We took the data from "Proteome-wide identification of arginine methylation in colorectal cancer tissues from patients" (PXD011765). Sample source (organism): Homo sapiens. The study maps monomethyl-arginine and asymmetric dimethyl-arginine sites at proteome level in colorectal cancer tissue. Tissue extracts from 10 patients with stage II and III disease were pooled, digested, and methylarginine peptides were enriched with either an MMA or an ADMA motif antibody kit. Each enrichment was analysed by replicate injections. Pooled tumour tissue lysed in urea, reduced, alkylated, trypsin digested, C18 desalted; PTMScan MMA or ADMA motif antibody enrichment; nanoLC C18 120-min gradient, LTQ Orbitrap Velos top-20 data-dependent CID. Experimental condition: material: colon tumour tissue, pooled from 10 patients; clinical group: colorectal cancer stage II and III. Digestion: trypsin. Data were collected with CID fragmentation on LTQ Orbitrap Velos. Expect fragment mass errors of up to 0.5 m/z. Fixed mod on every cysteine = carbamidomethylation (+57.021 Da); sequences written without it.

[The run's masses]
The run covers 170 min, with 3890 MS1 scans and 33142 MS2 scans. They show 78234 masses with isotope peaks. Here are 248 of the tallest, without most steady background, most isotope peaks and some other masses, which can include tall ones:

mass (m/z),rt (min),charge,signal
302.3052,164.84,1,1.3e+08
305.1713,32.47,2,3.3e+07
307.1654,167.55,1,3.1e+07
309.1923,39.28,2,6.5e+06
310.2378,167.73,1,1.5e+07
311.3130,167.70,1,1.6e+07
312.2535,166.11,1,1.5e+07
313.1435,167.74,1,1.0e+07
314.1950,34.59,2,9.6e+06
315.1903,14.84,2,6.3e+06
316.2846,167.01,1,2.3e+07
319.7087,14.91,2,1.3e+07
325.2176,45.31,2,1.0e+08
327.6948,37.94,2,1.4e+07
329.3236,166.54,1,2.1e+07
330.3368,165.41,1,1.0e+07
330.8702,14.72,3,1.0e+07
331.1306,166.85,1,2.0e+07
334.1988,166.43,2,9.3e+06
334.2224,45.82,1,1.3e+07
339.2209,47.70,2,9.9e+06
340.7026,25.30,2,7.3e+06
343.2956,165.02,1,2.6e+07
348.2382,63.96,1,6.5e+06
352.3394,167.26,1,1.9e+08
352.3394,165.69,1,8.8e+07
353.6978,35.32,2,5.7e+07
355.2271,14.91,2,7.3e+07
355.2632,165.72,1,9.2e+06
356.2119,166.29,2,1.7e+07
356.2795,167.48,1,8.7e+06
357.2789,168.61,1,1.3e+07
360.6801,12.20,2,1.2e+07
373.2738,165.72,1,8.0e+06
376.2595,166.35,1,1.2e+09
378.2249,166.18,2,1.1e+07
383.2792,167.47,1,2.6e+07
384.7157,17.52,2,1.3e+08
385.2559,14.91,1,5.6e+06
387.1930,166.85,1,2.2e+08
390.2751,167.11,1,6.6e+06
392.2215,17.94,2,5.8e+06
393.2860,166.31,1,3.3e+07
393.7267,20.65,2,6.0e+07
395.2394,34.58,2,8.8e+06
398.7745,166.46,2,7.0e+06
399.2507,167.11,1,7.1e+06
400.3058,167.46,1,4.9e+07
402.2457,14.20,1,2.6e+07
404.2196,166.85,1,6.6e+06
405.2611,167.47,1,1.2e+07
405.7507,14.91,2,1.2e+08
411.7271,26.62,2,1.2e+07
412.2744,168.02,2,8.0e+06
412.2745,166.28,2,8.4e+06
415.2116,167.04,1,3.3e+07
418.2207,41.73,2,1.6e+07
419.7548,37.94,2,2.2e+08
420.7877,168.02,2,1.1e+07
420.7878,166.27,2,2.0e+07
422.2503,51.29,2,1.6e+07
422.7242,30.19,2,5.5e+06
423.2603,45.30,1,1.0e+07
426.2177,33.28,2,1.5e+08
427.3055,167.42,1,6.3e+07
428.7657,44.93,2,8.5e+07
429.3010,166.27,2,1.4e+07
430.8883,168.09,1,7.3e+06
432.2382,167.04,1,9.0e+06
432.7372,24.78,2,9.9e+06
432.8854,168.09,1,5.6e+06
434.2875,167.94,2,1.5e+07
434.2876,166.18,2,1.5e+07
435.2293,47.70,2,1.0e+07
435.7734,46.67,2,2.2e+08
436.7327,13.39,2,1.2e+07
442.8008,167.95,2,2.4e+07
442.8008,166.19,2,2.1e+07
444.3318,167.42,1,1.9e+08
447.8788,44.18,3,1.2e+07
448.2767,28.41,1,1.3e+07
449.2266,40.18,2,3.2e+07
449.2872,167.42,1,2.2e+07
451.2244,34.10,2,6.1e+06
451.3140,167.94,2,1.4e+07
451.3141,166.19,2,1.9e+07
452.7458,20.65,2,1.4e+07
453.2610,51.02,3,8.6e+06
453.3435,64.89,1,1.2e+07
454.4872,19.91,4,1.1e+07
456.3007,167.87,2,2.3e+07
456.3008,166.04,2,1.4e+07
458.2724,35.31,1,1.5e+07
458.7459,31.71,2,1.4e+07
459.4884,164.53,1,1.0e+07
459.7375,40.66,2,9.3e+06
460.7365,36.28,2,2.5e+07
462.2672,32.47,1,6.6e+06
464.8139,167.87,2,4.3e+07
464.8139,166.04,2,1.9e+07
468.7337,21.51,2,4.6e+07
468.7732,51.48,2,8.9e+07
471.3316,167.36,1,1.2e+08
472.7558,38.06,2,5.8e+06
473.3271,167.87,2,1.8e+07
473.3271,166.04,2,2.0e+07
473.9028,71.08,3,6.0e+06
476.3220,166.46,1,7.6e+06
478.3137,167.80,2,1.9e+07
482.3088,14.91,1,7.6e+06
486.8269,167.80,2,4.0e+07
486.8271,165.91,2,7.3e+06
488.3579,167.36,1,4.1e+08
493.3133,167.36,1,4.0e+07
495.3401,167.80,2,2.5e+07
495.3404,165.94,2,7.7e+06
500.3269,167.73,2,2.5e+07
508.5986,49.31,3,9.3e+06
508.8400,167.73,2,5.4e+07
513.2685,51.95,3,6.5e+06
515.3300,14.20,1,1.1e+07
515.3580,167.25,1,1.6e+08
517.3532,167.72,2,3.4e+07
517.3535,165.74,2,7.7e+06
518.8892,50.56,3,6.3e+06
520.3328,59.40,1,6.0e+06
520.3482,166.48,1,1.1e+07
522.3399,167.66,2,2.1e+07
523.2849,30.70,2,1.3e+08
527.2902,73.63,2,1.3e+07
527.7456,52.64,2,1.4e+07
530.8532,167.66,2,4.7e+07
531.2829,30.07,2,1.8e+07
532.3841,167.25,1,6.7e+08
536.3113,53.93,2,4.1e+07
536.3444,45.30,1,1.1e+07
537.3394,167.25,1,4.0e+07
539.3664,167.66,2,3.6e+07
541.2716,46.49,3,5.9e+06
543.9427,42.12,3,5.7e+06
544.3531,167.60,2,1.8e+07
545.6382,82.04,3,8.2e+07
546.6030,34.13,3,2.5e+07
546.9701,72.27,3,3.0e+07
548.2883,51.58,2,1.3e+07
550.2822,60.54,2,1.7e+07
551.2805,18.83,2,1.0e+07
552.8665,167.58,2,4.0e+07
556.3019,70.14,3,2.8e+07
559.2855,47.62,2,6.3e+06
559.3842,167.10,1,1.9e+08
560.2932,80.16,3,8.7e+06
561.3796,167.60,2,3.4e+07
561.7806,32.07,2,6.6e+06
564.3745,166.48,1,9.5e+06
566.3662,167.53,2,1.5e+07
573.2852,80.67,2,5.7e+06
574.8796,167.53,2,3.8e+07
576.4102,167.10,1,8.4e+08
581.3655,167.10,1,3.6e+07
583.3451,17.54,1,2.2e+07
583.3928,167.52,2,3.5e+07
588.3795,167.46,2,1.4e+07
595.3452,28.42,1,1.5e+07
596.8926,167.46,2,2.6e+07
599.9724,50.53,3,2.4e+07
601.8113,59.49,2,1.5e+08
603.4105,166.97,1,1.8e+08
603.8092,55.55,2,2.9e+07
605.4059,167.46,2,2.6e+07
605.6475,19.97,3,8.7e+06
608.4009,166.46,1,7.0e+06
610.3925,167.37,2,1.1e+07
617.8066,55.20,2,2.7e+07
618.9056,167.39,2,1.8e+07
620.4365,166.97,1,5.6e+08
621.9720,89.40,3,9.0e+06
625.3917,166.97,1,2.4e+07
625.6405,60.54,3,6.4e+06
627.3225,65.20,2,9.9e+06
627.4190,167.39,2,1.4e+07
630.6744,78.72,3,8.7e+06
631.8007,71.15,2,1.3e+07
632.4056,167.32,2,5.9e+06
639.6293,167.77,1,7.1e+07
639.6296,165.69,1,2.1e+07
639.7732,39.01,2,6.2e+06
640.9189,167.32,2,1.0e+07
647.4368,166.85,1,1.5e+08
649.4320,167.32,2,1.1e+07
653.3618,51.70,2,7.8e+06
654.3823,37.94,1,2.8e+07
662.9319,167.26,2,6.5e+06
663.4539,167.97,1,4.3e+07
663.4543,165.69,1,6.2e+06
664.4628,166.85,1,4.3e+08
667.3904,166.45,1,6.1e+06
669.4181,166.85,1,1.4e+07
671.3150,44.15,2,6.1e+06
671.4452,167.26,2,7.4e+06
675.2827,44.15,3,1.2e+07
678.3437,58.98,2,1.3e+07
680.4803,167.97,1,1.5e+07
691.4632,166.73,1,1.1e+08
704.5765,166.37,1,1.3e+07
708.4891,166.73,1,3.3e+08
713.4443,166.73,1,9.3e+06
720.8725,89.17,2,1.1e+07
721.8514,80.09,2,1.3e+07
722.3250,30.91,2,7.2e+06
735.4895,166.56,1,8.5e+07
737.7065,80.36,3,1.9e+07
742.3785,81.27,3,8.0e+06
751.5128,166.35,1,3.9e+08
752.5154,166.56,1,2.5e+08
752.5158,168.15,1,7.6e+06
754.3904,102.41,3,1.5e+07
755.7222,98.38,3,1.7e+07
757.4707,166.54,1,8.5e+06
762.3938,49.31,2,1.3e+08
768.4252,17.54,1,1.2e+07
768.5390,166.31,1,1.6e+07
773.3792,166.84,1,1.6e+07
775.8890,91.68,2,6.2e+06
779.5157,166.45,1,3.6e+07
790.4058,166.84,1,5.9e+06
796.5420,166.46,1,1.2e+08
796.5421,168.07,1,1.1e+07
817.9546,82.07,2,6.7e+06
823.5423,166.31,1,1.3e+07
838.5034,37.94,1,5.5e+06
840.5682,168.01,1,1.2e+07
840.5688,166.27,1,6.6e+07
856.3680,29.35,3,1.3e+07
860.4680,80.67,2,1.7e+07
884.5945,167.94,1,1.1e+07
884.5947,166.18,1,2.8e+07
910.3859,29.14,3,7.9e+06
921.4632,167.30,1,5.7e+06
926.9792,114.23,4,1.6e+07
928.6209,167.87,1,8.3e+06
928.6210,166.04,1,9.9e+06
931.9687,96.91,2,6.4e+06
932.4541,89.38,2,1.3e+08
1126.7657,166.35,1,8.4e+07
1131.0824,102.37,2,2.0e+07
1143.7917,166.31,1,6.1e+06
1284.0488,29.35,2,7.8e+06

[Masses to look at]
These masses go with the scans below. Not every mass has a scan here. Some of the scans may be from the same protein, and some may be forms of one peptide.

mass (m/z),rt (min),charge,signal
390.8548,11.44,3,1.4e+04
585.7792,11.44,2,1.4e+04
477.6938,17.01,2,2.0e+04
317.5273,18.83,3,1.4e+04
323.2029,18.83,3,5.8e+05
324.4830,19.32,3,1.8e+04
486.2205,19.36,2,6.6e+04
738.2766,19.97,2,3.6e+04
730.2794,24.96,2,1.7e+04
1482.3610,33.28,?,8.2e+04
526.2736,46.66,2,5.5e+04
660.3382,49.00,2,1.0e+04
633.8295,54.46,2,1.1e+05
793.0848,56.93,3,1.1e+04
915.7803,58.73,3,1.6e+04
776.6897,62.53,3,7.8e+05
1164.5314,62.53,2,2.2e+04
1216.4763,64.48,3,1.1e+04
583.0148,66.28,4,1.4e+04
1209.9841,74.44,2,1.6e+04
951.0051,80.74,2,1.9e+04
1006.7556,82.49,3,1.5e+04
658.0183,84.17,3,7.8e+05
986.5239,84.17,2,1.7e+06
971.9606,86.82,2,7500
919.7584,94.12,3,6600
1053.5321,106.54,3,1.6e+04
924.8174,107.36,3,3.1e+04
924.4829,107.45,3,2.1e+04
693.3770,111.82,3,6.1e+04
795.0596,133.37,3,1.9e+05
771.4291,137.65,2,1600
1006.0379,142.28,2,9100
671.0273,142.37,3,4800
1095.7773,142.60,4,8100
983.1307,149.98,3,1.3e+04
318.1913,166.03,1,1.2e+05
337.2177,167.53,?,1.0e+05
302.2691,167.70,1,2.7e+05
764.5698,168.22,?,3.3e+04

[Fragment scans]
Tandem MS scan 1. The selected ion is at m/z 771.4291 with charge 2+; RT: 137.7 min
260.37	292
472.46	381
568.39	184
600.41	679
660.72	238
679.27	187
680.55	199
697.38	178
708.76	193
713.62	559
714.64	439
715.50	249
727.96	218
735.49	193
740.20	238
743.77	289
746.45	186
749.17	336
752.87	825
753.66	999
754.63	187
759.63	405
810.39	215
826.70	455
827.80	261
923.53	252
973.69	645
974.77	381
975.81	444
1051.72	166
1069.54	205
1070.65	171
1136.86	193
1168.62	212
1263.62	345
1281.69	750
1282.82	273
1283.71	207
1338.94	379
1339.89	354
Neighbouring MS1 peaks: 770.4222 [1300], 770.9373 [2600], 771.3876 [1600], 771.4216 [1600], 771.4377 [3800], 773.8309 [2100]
Explained peaks: y(2)+ (260.37), y(4)+ (472.46), b(5)+ (568.39), y(5)+ (600.41), b(6)-H2O+ (697.38), y(6)+ (713.62), b(7)-H2O+ (810.39), y(7)+ (826.70), y(7)+ M+1 (827.80), b(8)-H2O+ (923.53), y(8)+ (973.69), y(8)+ M+1 (974.77), b(9)-H2O+ (1051.72), b(9)+ (1069.54), b(9)+ M+1 (1070.65), y(9)+ (1136.86), b(10)+ (1168.62), b(11)+ (1281.69), b(11)+ M+1 (1282.82), y(11)+ (1338.94), y(11)+ M+1 (1339.89)
Proposed peptides:
1) TTSDYFLLQVLLK picked at isotope +1 [0.90]

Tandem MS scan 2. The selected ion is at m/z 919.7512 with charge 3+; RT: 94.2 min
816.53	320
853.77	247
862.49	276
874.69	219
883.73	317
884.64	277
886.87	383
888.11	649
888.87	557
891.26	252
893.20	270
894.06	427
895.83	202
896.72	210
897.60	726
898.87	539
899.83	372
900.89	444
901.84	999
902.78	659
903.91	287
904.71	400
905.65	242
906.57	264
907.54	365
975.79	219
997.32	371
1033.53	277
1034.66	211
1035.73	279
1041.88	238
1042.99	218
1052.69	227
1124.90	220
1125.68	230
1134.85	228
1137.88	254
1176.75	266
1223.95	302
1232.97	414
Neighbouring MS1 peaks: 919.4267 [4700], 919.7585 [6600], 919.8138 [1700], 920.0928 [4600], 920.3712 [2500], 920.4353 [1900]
Explained peaks: none made
Proposed peptides: no reliable match

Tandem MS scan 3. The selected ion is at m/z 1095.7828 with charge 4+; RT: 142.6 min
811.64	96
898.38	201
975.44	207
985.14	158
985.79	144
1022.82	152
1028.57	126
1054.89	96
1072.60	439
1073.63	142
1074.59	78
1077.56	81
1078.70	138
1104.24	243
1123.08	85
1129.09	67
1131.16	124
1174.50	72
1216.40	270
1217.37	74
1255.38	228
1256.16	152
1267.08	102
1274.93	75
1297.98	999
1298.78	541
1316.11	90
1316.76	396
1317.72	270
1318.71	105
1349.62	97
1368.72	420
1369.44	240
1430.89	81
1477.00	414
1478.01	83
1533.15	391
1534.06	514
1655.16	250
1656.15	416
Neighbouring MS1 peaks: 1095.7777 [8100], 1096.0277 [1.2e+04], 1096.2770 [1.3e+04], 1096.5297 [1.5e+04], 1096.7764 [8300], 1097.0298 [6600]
Explained peaks: none made
Proposed peptides: none found

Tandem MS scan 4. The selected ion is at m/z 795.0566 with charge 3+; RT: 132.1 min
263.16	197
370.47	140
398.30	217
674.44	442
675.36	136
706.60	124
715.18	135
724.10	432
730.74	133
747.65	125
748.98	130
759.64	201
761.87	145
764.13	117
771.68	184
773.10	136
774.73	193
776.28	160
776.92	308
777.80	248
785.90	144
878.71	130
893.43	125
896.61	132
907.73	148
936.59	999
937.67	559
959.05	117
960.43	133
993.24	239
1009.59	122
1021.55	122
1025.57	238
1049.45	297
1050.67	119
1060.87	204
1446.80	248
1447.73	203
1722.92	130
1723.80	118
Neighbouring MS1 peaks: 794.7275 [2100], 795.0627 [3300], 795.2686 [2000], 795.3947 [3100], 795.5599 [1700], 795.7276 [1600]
Explained peaks: none made
Proposed peptides: no reliable match

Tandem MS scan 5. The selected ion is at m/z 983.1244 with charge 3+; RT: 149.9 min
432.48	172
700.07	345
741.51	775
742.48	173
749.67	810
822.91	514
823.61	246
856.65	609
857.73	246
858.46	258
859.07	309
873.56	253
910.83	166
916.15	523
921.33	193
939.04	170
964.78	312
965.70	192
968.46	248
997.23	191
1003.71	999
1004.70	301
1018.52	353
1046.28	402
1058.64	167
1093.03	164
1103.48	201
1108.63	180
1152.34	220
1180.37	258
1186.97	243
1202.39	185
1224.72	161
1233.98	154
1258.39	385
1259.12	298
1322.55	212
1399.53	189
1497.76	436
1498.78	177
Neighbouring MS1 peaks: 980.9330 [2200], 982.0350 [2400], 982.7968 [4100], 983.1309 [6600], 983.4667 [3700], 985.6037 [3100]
Explained peaks: none made
Proposed peptides: none found

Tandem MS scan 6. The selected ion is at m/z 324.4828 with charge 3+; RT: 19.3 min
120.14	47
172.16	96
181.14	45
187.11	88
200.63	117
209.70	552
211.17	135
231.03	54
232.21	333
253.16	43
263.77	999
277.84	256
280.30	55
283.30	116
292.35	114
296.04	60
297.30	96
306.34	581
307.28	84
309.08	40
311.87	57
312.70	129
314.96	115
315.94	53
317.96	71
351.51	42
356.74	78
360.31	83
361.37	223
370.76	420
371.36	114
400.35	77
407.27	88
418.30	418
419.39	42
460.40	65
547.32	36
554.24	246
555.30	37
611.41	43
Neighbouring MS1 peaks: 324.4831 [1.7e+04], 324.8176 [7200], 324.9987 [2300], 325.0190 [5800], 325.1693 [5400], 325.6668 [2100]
Explained peaks: Imm-F (120.14), y(3)++ (181.14), y(4)++ (209.70), y(2)+ (232.21), b(2)+ (253.16), b(5)++ (277.84), y(5)++ (283.30), b(6)-H2O++ (297.30), b(6)++ (306.34), y(6)++ (311.87), y(7)++ (360.31), y(3)+ (361.37), b(7)++ (370.76), b(4)+ (407.27), y(4)+ (418.30), y(4)+ M+1 (419.39), y(5)-H2O+ (547.32), b(5)+ (554.24), b(5)+ M+1 (555.30), b(6)+ (611.41)
Proposed peptides:
1) DHPGFGEGR [0.99]

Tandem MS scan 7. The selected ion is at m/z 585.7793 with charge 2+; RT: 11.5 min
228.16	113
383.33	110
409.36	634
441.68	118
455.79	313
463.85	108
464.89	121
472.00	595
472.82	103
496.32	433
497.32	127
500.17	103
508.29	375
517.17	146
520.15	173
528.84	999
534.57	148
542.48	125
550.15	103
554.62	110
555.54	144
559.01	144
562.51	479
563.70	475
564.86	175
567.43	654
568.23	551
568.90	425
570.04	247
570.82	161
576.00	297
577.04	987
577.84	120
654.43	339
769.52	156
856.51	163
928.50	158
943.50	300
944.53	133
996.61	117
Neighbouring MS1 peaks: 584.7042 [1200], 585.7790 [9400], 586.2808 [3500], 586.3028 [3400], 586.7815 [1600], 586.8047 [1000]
Explained peaks: b(2)+ (228.16), y(3)+ (409.36), y(4)+ (496.32), y(4)+ M+1 (497.32), y(5)+ (567.43), precursor-H2O++ (577.04), y(6)+ (654.43), y(7)+ (769.52), y(8)+ (856.51), y(9)+ (943.50), y(9)+ M+1 (944.53), b(10)+ (996.61)
Proposed peptides:
1) LNSSN(deam)SASPHR [0.99]

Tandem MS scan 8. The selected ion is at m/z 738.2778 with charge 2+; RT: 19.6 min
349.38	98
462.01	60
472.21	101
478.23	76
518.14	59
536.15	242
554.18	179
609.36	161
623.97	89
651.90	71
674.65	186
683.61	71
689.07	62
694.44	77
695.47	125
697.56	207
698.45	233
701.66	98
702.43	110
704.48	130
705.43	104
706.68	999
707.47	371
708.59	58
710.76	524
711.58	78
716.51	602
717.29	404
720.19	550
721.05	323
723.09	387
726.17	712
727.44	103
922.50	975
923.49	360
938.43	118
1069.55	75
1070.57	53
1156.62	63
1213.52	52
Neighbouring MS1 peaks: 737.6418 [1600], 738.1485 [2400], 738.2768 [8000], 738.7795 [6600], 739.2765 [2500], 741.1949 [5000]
Explained peaks: y(3)+ (349.38), y(8)++ (462.01), y(4)+ (478.23), b(5)-H2O+ (536.15), b(5)+ (554.18), y(5)+ (609.36), y(8)+ (922.50), y(8)+ M+1 (923.49), y(9)+ (1069.55), y(9)+ M+1 (1070.57), y(10)+ (1156.62), y(11)+ (1213.52)
Proposed peptides:
1) M(ox)DGSM(ox)PSEMESSR [0.99]

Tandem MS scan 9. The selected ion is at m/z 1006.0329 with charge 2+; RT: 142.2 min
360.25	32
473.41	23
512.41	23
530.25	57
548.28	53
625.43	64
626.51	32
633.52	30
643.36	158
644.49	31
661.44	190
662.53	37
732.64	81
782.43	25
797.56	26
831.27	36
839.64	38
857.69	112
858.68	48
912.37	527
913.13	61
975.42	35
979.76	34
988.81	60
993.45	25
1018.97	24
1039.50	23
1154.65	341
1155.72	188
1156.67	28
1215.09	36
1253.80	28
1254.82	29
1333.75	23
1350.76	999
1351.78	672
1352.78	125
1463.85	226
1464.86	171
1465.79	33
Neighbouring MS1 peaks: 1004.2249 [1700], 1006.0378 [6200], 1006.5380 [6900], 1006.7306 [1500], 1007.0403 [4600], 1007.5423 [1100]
Explained peaks: b(5)-H2O+ (530.25), b(5)+ (548.28), a(6)+ (633.52), b(6)-H2O+ (643.36), b(6)-H2O+ M+1 (644.49), b(6)+ (661.44), b(6)+ M+1 (662.53), y(14)++ (732.64), y(8)+ (797.56), b(8)-H2O+ (839.64), b(8)+ (857.69), b(8)+ M+1 (858.68), y(17)++ (912.37), y(10)-H2O+ (1039.50), y(11)+ (1154.65), y(11)+ M+1 (1155.72), y(12)+ (1253.80), y(13)-NH3+ (1333.75), y(13)+ (1350.76), y(13)+ M+1 (1351.78), y(14)+ (1463.85), y(14)+ M+1 (1464.86)
Proposed peptides:
1) TSPYVLPVPFLNVLNGGSH [0.90]

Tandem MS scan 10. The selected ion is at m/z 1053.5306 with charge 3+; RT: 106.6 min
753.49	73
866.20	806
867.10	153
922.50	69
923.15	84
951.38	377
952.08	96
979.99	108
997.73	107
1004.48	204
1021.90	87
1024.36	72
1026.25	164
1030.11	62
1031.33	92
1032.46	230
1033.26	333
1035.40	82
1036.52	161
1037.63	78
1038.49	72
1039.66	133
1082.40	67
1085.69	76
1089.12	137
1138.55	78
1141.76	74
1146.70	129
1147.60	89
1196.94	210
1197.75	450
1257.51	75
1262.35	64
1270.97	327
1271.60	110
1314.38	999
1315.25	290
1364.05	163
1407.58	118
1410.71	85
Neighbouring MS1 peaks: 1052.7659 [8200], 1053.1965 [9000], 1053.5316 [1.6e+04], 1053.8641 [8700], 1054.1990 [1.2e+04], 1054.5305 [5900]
Explained peaks: y(13)++ (753.49), y(15)++ (866.20), y(16)++ (922.50), y(17)++ (951.38), y(18)++ (1032.46), y(19)++ (1089.12), y(20)++ (1146.70), y(21)++ (1196.94), b(12)+ (1257.51), y(22)++ (1270.97), b(24)++ (1271.60), y(23)++ (1314.38), y(24)++ (1364.05), y(25)++ (1407.58)
Proposed peptides:
1) GSLSSVSFTDIYGLPQYEKPDAEGSQLLR picked at isotope +1 [0.90]

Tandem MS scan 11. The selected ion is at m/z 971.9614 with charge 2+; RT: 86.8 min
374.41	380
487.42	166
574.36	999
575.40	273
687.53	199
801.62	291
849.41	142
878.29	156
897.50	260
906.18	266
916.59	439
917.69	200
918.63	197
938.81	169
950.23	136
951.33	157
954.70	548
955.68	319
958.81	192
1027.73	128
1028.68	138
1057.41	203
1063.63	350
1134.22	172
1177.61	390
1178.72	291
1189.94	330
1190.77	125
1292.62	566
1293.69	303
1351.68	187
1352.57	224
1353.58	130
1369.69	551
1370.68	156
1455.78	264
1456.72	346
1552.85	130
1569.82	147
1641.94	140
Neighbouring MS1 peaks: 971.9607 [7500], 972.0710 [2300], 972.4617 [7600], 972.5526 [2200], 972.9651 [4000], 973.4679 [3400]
Explained peaks: y(3)+ (374.41), y(4)+ (487.42), y(5)+ (574.36), y(5)+ M+1 (575.40), y(6)+ (687.53), y(7)+ (801.62), y(15)++ (878.29), y(8)+ (916.59), y(8)+ M+1 (917.69), y(9)+ (1063.63), y(10)+ (1177.61), y(10)+ M+1 (1178.72), y(11)+ (1292.62), y(11)+ M+1 (1293.69), b(12)-H2O+ (1351.68), b(12)-NH3+ (1352.57), b(12)-NH3+ M+1 (1353.58), b(12)+ (1369.69), b(12)+ M+1 (1370.68), y(12)+ (1455.78), b(13)+ (1456.72), b(14)-NH3+ (1552.85), b(14)+ (1569.82), y(14)+ (1641.94)
Proposed peptides:
1) TSIDAYDNFDNISLAQR [0.99]

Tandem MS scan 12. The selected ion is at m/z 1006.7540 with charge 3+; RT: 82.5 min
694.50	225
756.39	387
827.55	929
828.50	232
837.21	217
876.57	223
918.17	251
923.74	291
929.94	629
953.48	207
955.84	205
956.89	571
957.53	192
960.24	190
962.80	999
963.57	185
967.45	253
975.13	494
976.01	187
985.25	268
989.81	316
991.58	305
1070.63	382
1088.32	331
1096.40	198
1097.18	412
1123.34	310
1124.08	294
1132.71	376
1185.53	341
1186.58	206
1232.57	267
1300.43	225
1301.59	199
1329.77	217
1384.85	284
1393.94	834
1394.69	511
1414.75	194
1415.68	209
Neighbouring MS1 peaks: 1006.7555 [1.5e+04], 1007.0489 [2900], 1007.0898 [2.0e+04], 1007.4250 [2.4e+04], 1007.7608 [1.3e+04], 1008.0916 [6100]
Explained peaks: y(7)+ (756.39), y(8)+ (827.55), y(8)+ M+1 (828.50), b(7)+ (876.57), b(25)+++ (962.80), b(16)++ (975.13), b(8)+ (991.58), y(10)+ (1070.63), b(18)++ (1096.40), y(11)+ (1185.53), y(11)+ M+1 (1186.58), b(10)+ (1232.57), y(12)+ (1300.43), y(12)+ M+1 (1301.59), b(24)-H2O++ (1384.85), b(24)++ (1393.94), y(13)+ (1414.75), y(13)+ M+1 (1415.68)
Proposed peptides:
1) EDNLKEFDQLDQENDDGWAGAHEEVD [0.90]

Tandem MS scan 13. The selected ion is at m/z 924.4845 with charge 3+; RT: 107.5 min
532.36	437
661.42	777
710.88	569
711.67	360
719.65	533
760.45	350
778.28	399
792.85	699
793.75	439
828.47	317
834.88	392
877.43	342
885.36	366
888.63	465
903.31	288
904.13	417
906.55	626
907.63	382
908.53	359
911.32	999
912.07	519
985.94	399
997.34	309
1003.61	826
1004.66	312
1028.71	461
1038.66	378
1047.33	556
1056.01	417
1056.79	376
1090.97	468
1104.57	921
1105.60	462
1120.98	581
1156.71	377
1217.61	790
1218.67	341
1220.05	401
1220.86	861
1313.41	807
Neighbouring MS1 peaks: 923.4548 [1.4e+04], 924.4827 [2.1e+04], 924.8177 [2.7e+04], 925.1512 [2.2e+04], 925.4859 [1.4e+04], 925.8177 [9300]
Explained peaks: y(5)+ (532.36), y(6)+ (661.42), y(7)+ (760.45), b(14)++ (778.28), b(15)++ (834.88), b(16)++ (885.36), y(8)+ (888.63), y(9)+ (1003.61), y(9)+ M+1 (1004.66), b(9)+ (1028.71), b(19)++ (1056.01), y(10)+ (1104.57), y(10)+ M+1 (1105.60), b(20)++ (1120.98), y(11)+ (1217.61), y(11)+ M+1 (1218.67), b(24)++ (1313.41)
Proposed peptides:
1) LENDKESLVLQVSVLTDQVEAQGEK [0.90]

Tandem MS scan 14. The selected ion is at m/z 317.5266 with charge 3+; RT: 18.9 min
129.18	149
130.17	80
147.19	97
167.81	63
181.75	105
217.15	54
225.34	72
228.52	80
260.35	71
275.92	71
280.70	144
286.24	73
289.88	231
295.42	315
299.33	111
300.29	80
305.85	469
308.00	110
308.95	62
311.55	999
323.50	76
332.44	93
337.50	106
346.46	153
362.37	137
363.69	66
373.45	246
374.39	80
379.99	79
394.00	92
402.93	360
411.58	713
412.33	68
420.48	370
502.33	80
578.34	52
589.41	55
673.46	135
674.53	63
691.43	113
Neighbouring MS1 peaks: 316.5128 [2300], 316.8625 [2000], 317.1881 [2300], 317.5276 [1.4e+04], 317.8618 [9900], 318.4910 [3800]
Explained peaks: y(1)-H2O+ (129.18), y(1)+ (147.19), y(3)++ (181.75), y(4)++ (225.34), b(5)-H2O++ (286.24), b(5)++ (295.42), precursor-H2O+++ (311.55), y(3)+ (362.37), b(7)-H2O++ (394.00), b(7)++ (402.93), y(7)++ (411.58), b(4)+ (502.33), b(5)+ (589.41)
Proposed peptides:
1) QFILSSKK [0.45]

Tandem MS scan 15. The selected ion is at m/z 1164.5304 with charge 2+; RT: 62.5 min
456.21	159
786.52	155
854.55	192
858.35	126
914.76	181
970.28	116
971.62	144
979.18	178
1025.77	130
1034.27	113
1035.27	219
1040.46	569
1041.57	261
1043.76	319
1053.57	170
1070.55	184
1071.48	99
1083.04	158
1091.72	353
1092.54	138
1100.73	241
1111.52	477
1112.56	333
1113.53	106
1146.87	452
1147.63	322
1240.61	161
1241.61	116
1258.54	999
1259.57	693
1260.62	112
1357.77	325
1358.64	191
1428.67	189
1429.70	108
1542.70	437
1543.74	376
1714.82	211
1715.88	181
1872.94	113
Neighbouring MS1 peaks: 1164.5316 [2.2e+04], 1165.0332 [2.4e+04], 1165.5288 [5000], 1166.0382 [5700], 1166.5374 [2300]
Explained peaks: y(4)+ (456.21), b(7)+ (786.52), y(7)+ (854.55), y(16)++ (858.35), y(17)++ (914.76), b(9)+ (971.62), y(18)++ (979.18), y(9)+ (1040.46), y(9)+ M+1 (1041.57), y(19)++ (1043.76), b(10)-NH3+ (1053.57), b(10)+ (1070.55), b(10)+ M+1 (1071.48), b(20)++ (1091.72), y(10)+ (1111.52), y(10)+ M+1 (1112.56), y(11)-H2O+ (1240.61), y(11)-H2O+ M+1 (1241.61), y(11)+ (1258.54), y(11)+ M+1 (1259.57), y(12)+ (1357.77), y(12)+ M+1 (1358.64), y(13)+ (1428.67), y(13)+ M+1 (1429.70), y(14)+ (1542.70), y(14)+ M+1 (1543.74), y(16)+ (1714.82), y(16)+ M+1 (1715.88), b(17)+ (1872.94)
Proposed peptides:
1) IEEELGDNAVFAGENFHHGDK [0.99]

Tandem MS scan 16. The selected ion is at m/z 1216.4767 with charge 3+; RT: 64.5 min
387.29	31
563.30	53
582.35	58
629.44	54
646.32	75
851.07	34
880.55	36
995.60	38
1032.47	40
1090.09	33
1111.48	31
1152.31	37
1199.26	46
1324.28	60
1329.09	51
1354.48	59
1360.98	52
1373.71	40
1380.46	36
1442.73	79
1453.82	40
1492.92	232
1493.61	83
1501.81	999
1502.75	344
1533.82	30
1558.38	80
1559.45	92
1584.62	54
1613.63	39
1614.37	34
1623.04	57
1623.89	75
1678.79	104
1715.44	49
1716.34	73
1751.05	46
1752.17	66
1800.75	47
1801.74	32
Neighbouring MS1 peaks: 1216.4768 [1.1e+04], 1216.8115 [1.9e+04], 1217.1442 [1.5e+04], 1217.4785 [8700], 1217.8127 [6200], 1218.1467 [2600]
Explained peaks: y(5)+ (563.30), b(6)+ (646.32), b(15)++ (851.07), b(18)++ (1032.47), b(19)++ (1090.09), y(23)++ (1324.28), y(12)+ (1354.48), b(13)+ (1442.73), y(26)-H2O++ or y(26)-NH3++ (1492.92), y(26)++ (1501.81), y(27)++ (1558.38), y(14)+ (1584.62), y(28)-H2O++ (1613.63), y(30)++ (1715.44), y(16)+ (1800.75), y(16)+ M+1 (1801.74)
Proposed peptides:
1) M(ox)AGQEIPEEGREVEEFSEDDDEDDSDDSEAEK [0.90]

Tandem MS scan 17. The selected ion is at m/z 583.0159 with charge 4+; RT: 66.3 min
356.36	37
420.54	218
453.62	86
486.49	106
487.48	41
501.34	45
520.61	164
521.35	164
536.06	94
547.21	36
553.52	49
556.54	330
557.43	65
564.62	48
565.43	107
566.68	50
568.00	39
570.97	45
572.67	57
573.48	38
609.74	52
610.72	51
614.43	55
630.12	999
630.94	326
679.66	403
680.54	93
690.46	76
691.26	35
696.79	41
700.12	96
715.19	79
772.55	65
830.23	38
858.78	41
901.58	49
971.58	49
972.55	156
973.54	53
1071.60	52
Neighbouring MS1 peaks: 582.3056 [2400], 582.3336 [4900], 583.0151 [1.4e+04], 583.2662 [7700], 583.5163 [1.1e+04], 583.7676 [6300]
Explained peaks: y(11)+++ (420.54), y(12)+++ (453.62), b(4)+ (501.34), b(10)++ (536.06), y(10)++ (556.54), b(5)+ (614.43), y(11)++ (630.12), y(12)++ (679.66), y(13)++ (715.19), y(14)++ (772.55), y(15)++ (830.23), y(16)++ (858.78), b(8)+ (901.58), b(9)+ (972.55), b(9)+ M+1 (973.54), b(10)+ (1071.60)
Proposed peptides:
1) IEEELGDN(deam)AVFAGENFHHGDK [0.80]
2) IEEELGDNAVFAGEN(deam)FHHGDK [0.10]
Too few site-determining ions to place the modification firmly.

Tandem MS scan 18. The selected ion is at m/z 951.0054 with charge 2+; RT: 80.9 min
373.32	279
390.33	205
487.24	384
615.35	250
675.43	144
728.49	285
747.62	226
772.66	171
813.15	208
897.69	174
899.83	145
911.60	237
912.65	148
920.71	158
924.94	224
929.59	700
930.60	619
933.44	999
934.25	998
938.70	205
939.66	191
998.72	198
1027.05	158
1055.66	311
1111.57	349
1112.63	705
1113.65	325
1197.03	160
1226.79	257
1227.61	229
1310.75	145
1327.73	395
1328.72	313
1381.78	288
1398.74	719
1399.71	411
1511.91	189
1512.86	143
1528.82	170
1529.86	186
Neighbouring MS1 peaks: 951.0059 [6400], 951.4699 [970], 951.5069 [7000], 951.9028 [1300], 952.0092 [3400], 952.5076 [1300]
Explained peaks: y(3)+ (373.32), b(3)+ (390.33), y(4)+ (487.24), y(5)+ (615.35), b(6)+ (675.43), y(6)+ (728.49), y(14)-H2O++ (747.62), y(15)++ (813.15), b(9)-H2O+ (929.59), y(9)+ (1055.66), y(10)+ (1112.63), y(10)+ M+1 (1113.65), y(11)+ (1226.79), y(11)+ M+1 (1227.61), y(12)-NH3+ (1310.75), y(12)+ (1327.73), y(12)+ M+1 (1328.72), y(13)-NH3+ (1381.78), y(13)+ (1398.74), y(13)+ M+1 (1399.71), y(14)+ (1511.91), y(14)+ M+1 (1512.86), b(14)+ (1528.82), b(14)+ M+1 (1529.86)
Proposed peptides:
1) LYLIATNGTPELQNPEK [0.99]

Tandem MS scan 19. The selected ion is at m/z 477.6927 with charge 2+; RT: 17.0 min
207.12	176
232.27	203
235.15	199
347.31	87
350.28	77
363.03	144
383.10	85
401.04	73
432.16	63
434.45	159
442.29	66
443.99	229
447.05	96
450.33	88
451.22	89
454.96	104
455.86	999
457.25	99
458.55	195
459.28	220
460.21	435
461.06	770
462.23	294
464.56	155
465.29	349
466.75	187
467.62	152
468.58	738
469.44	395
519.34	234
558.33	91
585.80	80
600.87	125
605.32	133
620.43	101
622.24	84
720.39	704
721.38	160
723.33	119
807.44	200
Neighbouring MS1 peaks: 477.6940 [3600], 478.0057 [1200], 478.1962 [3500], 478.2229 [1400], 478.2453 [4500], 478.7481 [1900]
Explained peaks: a(2)+ (207.12), y(2)+ (232.27), b(2)+ (235.15), y(3)+ (347.31), b(3)+ (350.28), a(4)+ (451.22), y(4)-NH3+ (459.28), precursor-H2O++ (468.58), y(5)+ (605.32), y(6)+ (720.39), y(6)+ M+1 (721.38), b(6)+ (723.33), y(7)+ (807.44)
Proposed peptides:
1) FSDEEDGR [0.98]

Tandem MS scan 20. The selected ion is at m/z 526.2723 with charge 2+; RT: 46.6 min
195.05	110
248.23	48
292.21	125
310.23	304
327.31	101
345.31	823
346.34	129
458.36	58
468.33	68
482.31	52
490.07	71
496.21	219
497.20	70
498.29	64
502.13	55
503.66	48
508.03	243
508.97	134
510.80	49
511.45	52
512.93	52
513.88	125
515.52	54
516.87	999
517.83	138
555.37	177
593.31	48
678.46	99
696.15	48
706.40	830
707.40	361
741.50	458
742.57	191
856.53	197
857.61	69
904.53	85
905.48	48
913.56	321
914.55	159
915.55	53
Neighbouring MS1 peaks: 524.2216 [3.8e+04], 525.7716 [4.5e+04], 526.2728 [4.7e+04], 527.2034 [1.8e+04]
Explained peaks: b(2)+ (195.05), y(2)+ (248.23), b(3)-H2O+ (292.21), b(3)+ (310.23), precursor-H2O++ (516.87), y(6)+ (741.50), y(6)+ M+1 (742.57), y(7)+ (856.53), y(7)+ M+1 (857.61), b(8)+ (904.53), b(8)+ M+1 (905.48), y(8)+ (913.56), y(8)+ M+1 (914.55)
Proposed peptides:
1) HGDDLKHTK picked at isotope +1 [0.98]

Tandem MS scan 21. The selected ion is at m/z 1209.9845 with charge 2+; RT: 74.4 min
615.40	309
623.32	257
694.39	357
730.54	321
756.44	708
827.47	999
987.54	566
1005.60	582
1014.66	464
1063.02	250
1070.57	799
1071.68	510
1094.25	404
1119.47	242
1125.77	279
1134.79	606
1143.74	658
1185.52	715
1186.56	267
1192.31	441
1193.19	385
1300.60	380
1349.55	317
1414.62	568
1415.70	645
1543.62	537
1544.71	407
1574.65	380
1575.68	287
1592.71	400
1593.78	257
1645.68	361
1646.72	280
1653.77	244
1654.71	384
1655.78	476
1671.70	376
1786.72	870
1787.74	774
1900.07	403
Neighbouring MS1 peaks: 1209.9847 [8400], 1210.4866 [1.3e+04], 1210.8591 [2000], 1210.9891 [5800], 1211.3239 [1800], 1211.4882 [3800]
Compared with scan 12, the neutral mass is about 599.29 Da lighter. The peaks in common include scan 12's y(7)+, y(8)+, y(10)+, y(11)+, y(12)+ and y(13)+. Moved by the same mass, divided by the ion's charge: that scan's b(24)++ to 1094.25 (b(19)++ here).
Explained peaks: b(5)-H2O+ (615.40), y(7)+ (756.44), y(8)+ (827.47), b(8)-H2O+ (987.54), b(8)+ (1005.60), y(18)++ (1014.66), y(19)-H2O++ (1063.02), y(10)+ (1070.57), y(10)+ M+1 (1071.68), b(19)++ (1094.25), b(9)+ (1119.47), b(20)++ (1143.74), y(11)+ (1185.52), y(11)+ M+1 (1186.56), y(12)+ (1300.60), b(11)+ (1349.55), y(13)+ (1414.62), y(14)+ (1543.62), y(14)+ M+1 (1544.71), b(13)-H2O+ (1574.65), b(13)+ (1592.71), b(13)+ M+1 (1593.78), y(15)-H2O+ (1653.77), y(15)+ (1671.70), y(16)+ (1786.72), y(16)+ M+1 (1787.74)
Proposed peptides:
1) EFDQLDQENDDGWAGAHEEVD [0.99]

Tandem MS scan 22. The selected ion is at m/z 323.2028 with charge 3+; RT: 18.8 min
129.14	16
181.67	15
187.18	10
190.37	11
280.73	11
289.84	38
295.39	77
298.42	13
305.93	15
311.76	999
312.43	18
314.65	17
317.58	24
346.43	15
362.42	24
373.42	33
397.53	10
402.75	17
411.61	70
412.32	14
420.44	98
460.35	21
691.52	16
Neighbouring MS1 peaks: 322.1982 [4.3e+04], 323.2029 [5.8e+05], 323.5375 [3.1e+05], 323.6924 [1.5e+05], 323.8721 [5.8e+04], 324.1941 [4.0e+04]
Explained peaks: y(5)++ (295.39), precursor-H2O+++ (317.58), b(7)++ (411.61)
Proposed peptides:
1) HIKSLIEK [0.45]
2) HLKSLIEK [0.45]
These differ only by I and L, which have the same mass.

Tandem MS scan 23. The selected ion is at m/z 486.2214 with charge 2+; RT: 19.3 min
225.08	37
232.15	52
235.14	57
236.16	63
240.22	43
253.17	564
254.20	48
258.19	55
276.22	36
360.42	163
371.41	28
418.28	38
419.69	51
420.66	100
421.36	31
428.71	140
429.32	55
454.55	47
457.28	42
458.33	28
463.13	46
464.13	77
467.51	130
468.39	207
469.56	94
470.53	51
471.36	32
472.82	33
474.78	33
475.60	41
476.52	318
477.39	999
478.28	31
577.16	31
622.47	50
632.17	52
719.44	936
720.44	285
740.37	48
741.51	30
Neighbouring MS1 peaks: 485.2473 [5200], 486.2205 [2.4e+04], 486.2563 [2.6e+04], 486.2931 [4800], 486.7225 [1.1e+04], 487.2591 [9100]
The same neutral mass as scan 6, at another charge and at about the same time. Recurring here: scan 6's b(2)+, y(2)+, y(4)+ and y(7)++.
Explained peaks: a(2)+ (225.08), y(2)+ (232.15), b(2)-H2O+ (235.14), b(2)+ (253.17), y(7)++ (360.42), y(4)+ (418.28), y(8)++ (428.71), precursor-H2O++ (477.39), y(6)+ (622.47), y(7)+ (719.44), y(7)+ M+1 (720.44), b(7)+ (740.37), b(7)+ M+1 (741.51)
Proposed peptides:
1) DHPGFGEGR [0.98]

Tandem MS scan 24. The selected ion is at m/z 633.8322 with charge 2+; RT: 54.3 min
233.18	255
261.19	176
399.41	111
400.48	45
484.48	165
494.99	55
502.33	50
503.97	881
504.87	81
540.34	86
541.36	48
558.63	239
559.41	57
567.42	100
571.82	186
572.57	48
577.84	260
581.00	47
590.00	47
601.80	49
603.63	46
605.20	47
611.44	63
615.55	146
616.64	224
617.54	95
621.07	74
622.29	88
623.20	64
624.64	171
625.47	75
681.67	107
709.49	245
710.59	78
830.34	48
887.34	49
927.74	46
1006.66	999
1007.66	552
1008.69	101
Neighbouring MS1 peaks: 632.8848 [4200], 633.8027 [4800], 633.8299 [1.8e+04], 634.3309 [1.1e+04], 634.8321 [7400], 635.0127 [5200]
Explained peaks: a(2)+ (233.18), b(2)+ (261.19), y(10)-H2O++ (494.99), y(10)++ (503.97), b(5)-H2O+ (540.34), y(5)+ (567.42), b(6)-H2O+ (611.44), y(7)+ (709.49), y(7)+ M+1 (710.59), b(9)+ (927.74), y(10)+ (1006.66), y(10)+ M+1 (1007.66)
Proposed peptides:
1) M(ox)IPTVAANIHPS [0.55]

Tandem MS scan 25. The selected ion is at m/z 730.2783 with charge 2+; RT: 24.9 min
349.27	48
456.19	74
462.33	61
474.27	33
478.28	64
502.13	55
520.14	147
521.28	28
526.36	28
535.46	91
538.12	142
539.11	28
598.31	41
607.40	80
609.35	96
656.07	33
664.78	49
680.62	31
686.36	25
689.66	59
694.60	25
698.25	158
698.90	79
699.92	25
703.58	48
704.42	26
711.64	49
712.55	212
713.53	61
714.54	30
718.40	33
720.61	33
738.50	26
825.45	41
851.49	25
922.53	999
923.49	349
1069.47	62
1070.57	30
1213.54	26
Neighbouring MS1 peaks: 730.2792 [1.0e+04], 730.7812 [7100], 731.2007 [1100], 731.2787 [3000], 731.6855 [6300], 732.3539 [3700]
Against scan 8, the neutral mass is about 16.00 Da lighter. Recurring here: scan 8's y(3)+, y(4)+, y(5)+, y(8)+, y(9)+ and y(11)+. Moved by the same mass: scan 8's b(5)+ to 538.12.
Explained peaks: y(3)+ (349.27), y(4)+ (478.28), b(5)-H2O+ (520.14), b(5)-H2O+ M+1 (521.28), y(9)++ (535.46), b(5)+ (538.12), b(5)+ M+1 (539.11), y(11)++ (607.40), y(5)+ (609.35), y(12)++ (664.78), y(6)+ (738.50), y(7)+ (825.45), b(8)+ (851.49), y(8)+ (922.53), y(8)+ M+1 (923.49), y(9)+ (1069.47), y(9)+ M+1 (1070.57), y(11)+ (1213.54)
Proposed peptides:
1) MDGSM(ox)PSEMESSR [0.99]

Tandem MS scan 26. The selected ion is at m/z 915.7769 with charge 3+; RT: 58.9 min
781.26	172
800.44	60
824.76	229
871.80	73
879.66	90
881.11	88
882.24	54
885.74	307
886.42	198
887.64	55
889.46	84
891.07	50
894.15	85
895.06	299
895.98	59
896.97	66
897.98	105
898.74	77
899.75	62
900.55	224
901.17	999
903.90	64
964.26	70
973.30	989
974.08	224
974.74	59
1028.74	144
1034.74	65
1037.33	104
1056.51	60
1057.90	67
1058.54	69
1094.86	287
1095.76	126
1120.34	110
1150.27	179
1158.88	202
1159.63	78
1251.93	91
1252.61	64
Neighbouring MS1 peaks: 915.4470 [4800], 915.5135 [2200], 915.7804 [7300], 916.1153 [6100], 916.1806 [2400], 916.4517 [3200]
Explained peaks: y(15)++ (781.26), b(7)+ (800.44), y(16)++ (824.76), y(19)++ (973.30), y(20)++ (1037.33), y(21)++ (1094.86), y(22)-H2O++ (1150.27), y(22)++ (1158.88), y(24)++ (1251.93)
Proposed peptides:
1) ELSVQDQPSLSPTSLQ(deam)N(deam)SSSHTTTAK [0.60]
2) ELSVQDQPSLSPTSLQN(deam)SSSHTTTAK picked at isotope +1 [0.10]

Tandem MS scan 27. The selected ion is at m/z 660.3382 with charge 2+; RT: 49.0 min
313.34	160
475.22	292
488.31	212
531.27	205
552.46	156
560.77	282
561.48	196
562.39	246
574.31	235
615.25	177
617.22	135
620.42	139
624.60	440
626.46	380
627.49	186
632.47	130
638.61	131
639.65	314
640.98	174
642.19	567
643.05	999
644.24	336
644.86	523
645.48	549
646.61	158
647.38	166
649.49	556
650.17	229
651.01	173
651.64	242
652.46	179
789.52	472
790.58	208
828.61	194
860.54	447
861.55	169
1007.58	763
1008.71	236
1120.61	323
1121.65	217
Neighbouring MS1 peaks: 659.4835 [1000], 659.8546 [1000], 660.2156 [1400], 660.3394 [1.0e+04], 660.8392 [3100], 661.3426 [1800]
Explained peaks: b(3)+ (313.34), y(4)+ (475.22), b(5)+ (531.27), y(10)++ (560.77), y(5)+ (574.31), b(6)+ (645.48), b(6)+ M+1 (646.61), precursor-H2O++ (651.64), y(7)+ (789.52), y(7)+ M+1 (790.58), b(8)-NH3+ (828.61), y(8)+ (860.54), y(8)+ M+1 (861.55), y(9)+ (1007.58), y(9)+ M+1 (1008.71), y(10)+ (1120.61), y(10)+ M+1 (1121.65)
Proposed peptides:
1) AQIFANTVDNAR [0.99]

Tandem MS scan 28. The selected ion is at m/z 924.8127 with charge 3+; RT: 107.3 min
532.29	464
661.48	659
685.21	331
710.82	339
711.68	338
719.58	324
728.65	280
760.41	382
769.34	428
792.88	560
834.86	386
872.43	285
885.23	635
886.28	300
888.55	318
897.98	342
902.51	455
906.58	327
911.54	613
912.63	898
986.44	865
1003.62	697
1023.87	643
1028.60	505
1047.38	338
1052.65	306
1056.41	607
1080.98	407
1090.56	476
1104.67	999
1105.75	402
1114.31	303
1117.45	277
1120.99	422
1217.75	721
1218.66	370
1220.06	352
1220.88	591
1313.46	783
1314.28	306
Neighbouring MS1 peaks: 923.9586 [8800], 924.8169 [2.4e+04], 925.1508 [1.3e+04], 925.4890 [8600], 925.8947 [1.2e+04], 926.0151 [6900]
Explained peaks: y(5)+ (532.29), y(6)+ (661.48), b(12)++ (685.21), b(13)++ (728.65), y(7)+ (760.41), b(15)++ (834.86), y(16)++ (872.43), b(16)++ (885.23), y(8)+ (888.55), b(8)-H2O+ (911.54), y(9)+ (1003.62), b(9)+ (1028.60), b(19)++ (1056.41), y(10)+ (1104.67), y(10)+ M+1 (1105.75), b(20)++ (1120.99), y(11)+ (1217.75), y(11)+ M+1 (1218.66), b(24)++ (1313.46)
Proposed peptides:
1) LENDKESLVLQVSVLTDQVEAQGEK picked at isotope +1 [0.40]
2) LENDKESLVLQ(deam)VSVLTDQVEAQGEK [0.30]
3) LEN(deam)DKESLVLQVSVLTDQVEAQGEK [0.15]

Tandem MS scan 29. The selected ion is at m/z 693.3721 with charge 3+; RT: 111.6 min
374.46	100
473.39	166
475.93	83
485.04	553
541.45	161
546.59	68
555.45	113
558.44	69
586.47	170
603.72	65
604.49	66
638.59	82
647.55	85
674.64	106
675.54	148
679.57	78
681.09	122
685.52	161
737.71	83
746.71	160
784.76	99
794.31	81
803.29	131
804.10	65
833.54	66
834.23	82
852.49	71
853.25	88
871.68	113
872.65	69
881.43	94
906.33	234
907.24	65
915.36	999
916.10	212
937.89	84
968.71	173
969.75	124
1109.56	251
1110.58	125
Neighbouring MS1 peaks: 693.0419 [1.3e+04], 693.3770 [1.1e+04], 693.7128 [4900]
Explained peaks: y(4)+ (374.46), y(5)+ (473.39), y(10)-H2O++ (475.93), y(10)++ (485.04), y(11)++ (558.44), y(6)+ (586.47), b(10)++ (604.49), y(7)+ (685.52), y(16)++ (834.23), b(15)++ (853.25), y(9)+ (871.68), b(16)++ (881.43), y(17)++ (915.36), y(10)+ (968.71), y(10)+ M+1 (969.75)
Proposed peptides:
1) TFYGLHQ(deam)DFPSVVLVGLGK [0.55]
2) TFYGLHQDFPSVVLVGLGK picked at isotope +1 [0.30]
The extra dalton could be deamidation or an isotope peak.

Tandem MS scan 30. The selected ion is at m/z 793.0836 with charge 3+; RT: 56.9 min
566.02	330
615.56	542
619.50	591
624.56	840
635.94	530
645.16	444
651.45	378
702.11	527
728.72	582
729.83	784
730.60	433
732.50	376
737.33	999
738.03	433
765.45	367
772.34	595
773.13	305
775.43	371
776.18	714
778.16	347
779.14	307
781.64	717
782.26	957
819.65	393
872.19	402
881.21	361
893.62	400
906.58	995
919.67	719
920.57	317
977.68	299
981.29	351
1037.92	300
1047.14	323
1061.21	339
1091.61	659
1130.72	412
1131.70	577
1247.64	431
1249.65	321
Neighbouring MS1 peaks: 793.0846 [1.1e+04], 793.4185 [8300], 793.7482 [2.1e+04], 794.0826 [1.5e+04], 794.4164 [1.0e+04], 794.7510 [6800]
Explained peaks: b(10)++ (566.02), y(11)++ (624.56), y(5)+ (651.45), y(6)+ (765.45), y(7)+ (893.62), b(8)+ (919.67), b(8)+ M+1 (920.57), b(18)++ (981.29), b(19)++ (1037.92), b(10)+ (1130.72), y(11)+ (1247.64)
Proposed peptides:
1) STAR(me2)FTLNPNPTGVQNPHIER [0.35]

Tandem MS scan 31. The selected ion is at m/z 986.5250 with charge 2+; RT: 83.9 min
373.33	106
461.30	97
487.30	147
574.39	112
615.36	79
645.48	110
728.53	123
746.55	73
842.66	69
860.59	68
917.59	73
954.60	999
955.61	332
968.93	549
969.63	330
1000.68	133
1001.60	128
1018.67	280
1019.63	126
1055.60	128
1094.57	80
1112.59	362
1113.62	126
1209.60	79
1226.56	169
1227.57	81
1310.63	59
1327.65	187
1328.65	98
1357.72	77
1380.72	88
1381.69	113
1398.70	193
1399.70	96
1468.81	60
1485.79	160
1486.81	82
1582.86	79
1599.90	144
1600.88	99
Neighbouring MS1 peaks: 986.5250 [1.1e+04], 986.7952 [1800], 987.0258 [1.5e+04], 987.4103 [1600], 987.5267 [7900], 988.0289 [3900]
Against scan 18, this peptide measures about 71.04 Da heavier. The peaks in common include scan 18's y(3)+, y(4)+, y(5)+, y(9)+, y(10)+, y(11)+, y(12)+ and y(13)+. Shifted by that mass: that scan's b(3)+ to 461.30 (b(4)+ here), b(6)+ to 746.55 (b(7)+ here), b(14)+ to 1599.90 (b(15)+ here).
Explained peaks: y(3)+ (373.33), b(4)+ (461.30), y(4)+ (487.30), b(5)+ (574.39), y(5)+ (615.36), b(6)+ (645.48), b(7)-H2O+ or y(6)+ (728.53), b(7)+ (746.55), b(8)-H2O+ (842.66), b(8)+ (860.59), b(9)+ (917.59), y(8)+ (954.60), y(8)+ M+1 (955.61), b(10)-H2O+ (1000.68), b(10)+ (1018.67), b(10)+ M+1 (1019.63), y(9)+ (1055.60), y(10)-H2O+ (1094.57), y(10)+ (1112.59), y(10)+ M+1 (1113.62), y(11)-NH3+ (1209.60), y(11)+ (1226.56), y(11)+ M+1 (1227.57), y(12)-NH3+ (1310.63), y(12)+ (1327.65), y(12)+ M+1 (1328.65), b(13)+ (1357.72), y(13)-H2O+ (1380.72), y(13)-NH3+ (1381.69), y(13)+ (1398.70), y(13)+ M+1 (1399.70), b(14)-NH3+ (1468.81), b(14)+ (1485.79), b(14)+ M+1 (1486.81), b(15)-NH3+ (1582.86), b(15)+ (1599.90), b(15)+ M+1 (1600.88)
Proposed peptides:
1) ALYLIATNGTPELQNPEK [0.99]

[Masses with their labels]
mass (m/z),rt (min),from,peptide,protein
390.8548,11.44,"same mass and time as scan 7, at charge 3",LNSSN(deam)SASPHR,RANBP2
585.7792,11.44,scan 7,LNSSN(deam)SASPHR,RANBP2
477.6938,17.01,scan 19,FSDEEDGR,PRRC2A
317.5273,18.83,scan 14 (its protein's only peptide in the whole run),QFILSSKK (only a guess),"TRBV30, if the peptide is right (rests on one peptide)"
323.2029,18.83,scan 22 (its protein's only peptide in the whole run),HIKSLIEK (I or L uncertain),Putative UPF0607 protein ENSP00000383783 (A8MUI8) (or a close relative) (rests on one peptide)
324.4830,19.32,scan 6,DHPGFGEGR,BCL11B
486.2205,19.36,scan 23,DHPGFGEGR,BCL11B
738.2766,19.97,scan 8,M(ox)DGSM(ox)PSEMESSR,MIA2 (or a close relative)
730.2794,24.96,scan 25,MDGSM(ox)PSEMESSR,MIA2 (or a close relative)
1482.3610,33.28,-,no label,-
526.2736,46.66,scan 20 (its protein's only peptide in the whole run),HGDDLKHTK picked at isotope +1,"KRT73 (or a close relative), a contaminant (rests on one peptide)"
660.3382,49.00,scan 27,AQIFANTVDNAR,KRT18 (or a close relative)
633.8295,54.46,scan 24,M(ox)IPTVAANIHPS (uncertain),"SMARCC1, if the peptide is right"
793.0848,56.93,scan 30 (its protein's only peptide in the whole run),STAR(me2)FTLNPNPTGVQNPHIER (only a guess),"MAP2K4, if the peptide is right (rests on one peptide)"
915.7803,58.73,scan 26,ELSVQDQPSLSPTSLQ(deam)N(deam)SSSHTTTAK (uncertain),"CNOT4, if the peptide is right"
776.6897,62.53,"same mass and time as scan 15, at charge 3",IEEELGDNAVFAGENFHHGDK,"ENO1 of Saccharomyces cerevisiae, a contaminant"
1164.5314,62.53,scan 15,IEEELGDNAVFAGENFHHGDK,"ENO1 of Saccharomyces cerevisiae, a contaminant"
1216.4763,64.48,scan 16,M(ox)AGQEIPEEGREVEEFSEDDDEDDSDDSEAEK,WBP11
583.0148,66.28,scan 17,IEEELGDN(deam)AVFAGENFHHGDK (site uncertain),"ENO1 of Saccharomyces cerevisiae, a contaminant"
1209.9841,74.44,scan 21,EFDQLDQENDDGWAGAHEEVD,PRRC2A
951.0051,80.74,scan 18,LYLIATNGTPELQNPEK,PAK1 (or a close relative)
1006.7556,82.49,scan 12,EDNLKEFDQLDQENDDGWAGAHEEVD,PRRC2A
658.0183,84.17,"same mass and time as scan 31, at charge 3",ALYLIATNGTPELQNPEK,PAK1 (or a close relative)
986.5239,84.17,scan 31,ALYLIATNGTPELQNPEK,PAK1 (or a close relative)
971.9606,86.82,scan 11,TSIDAYDNFDNISLAQR,CLTC
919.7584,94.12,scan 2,no label,-
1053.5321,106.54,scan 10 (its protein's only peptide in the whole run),GSLSSVSFTDIYGLPQYEKPDAEGSQLLR picked at isotope +1,WWC3 (rests on one peptide)
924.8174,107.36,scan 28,LENDKESLVLQVSVLTDQVEAQGEK picked at isotope +1 (modification uncertain),PPFIBP1
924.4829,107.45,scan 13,LENDKESLVLQVSVLTDQVEAQGEK,PPFIBP1
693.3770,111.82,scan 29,TFYGLHQ(deam)DFPSVVLVGLGK (uncertain),LAP3
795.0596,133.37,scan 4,no label,-
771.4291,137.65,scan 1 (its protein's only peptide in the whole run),TTSDYFLLQVLLK picked at isotope +1,SAE1 (rests on one peptide)
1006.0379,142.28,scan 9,TSPYVLPVPFLNVLNGGSH,"ENO1 of Saccharomyces cerevisiae, a contaminant"
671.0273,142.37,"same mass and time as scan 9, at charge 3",TSPYVLPVPFLNVLNGGSH,"ENO1 of Saccharomyces cerevisiae, a contaminant"
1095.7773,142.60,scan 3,no label,-
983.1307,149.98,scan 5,no label,-
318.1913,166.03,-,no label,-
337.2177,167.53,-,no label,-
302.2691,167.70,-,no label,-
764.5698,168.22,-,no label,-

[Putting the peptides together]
- Scans 9, 15 and 17: 2 peptides of Enolase 1 (ENO1, P00924, Saccharomyces cerevisiae), a common contaminant. These scans cover residues 142-160 and 416-436 of its 437 residues.
- Scans 12, 19 and 21: 3 peptides of Protein PRRC2A (PRRC2A, P48634). These scans cover residues 309-334 and 341-348 of its 2157 residues.
- Scans 18 and 31: 2 peptides of Serine/threonine-protein kinase PAK 1 (PAK1, Q13153). These scans cover residues 472-489 of its 545 residues. Each could also come from a close relative.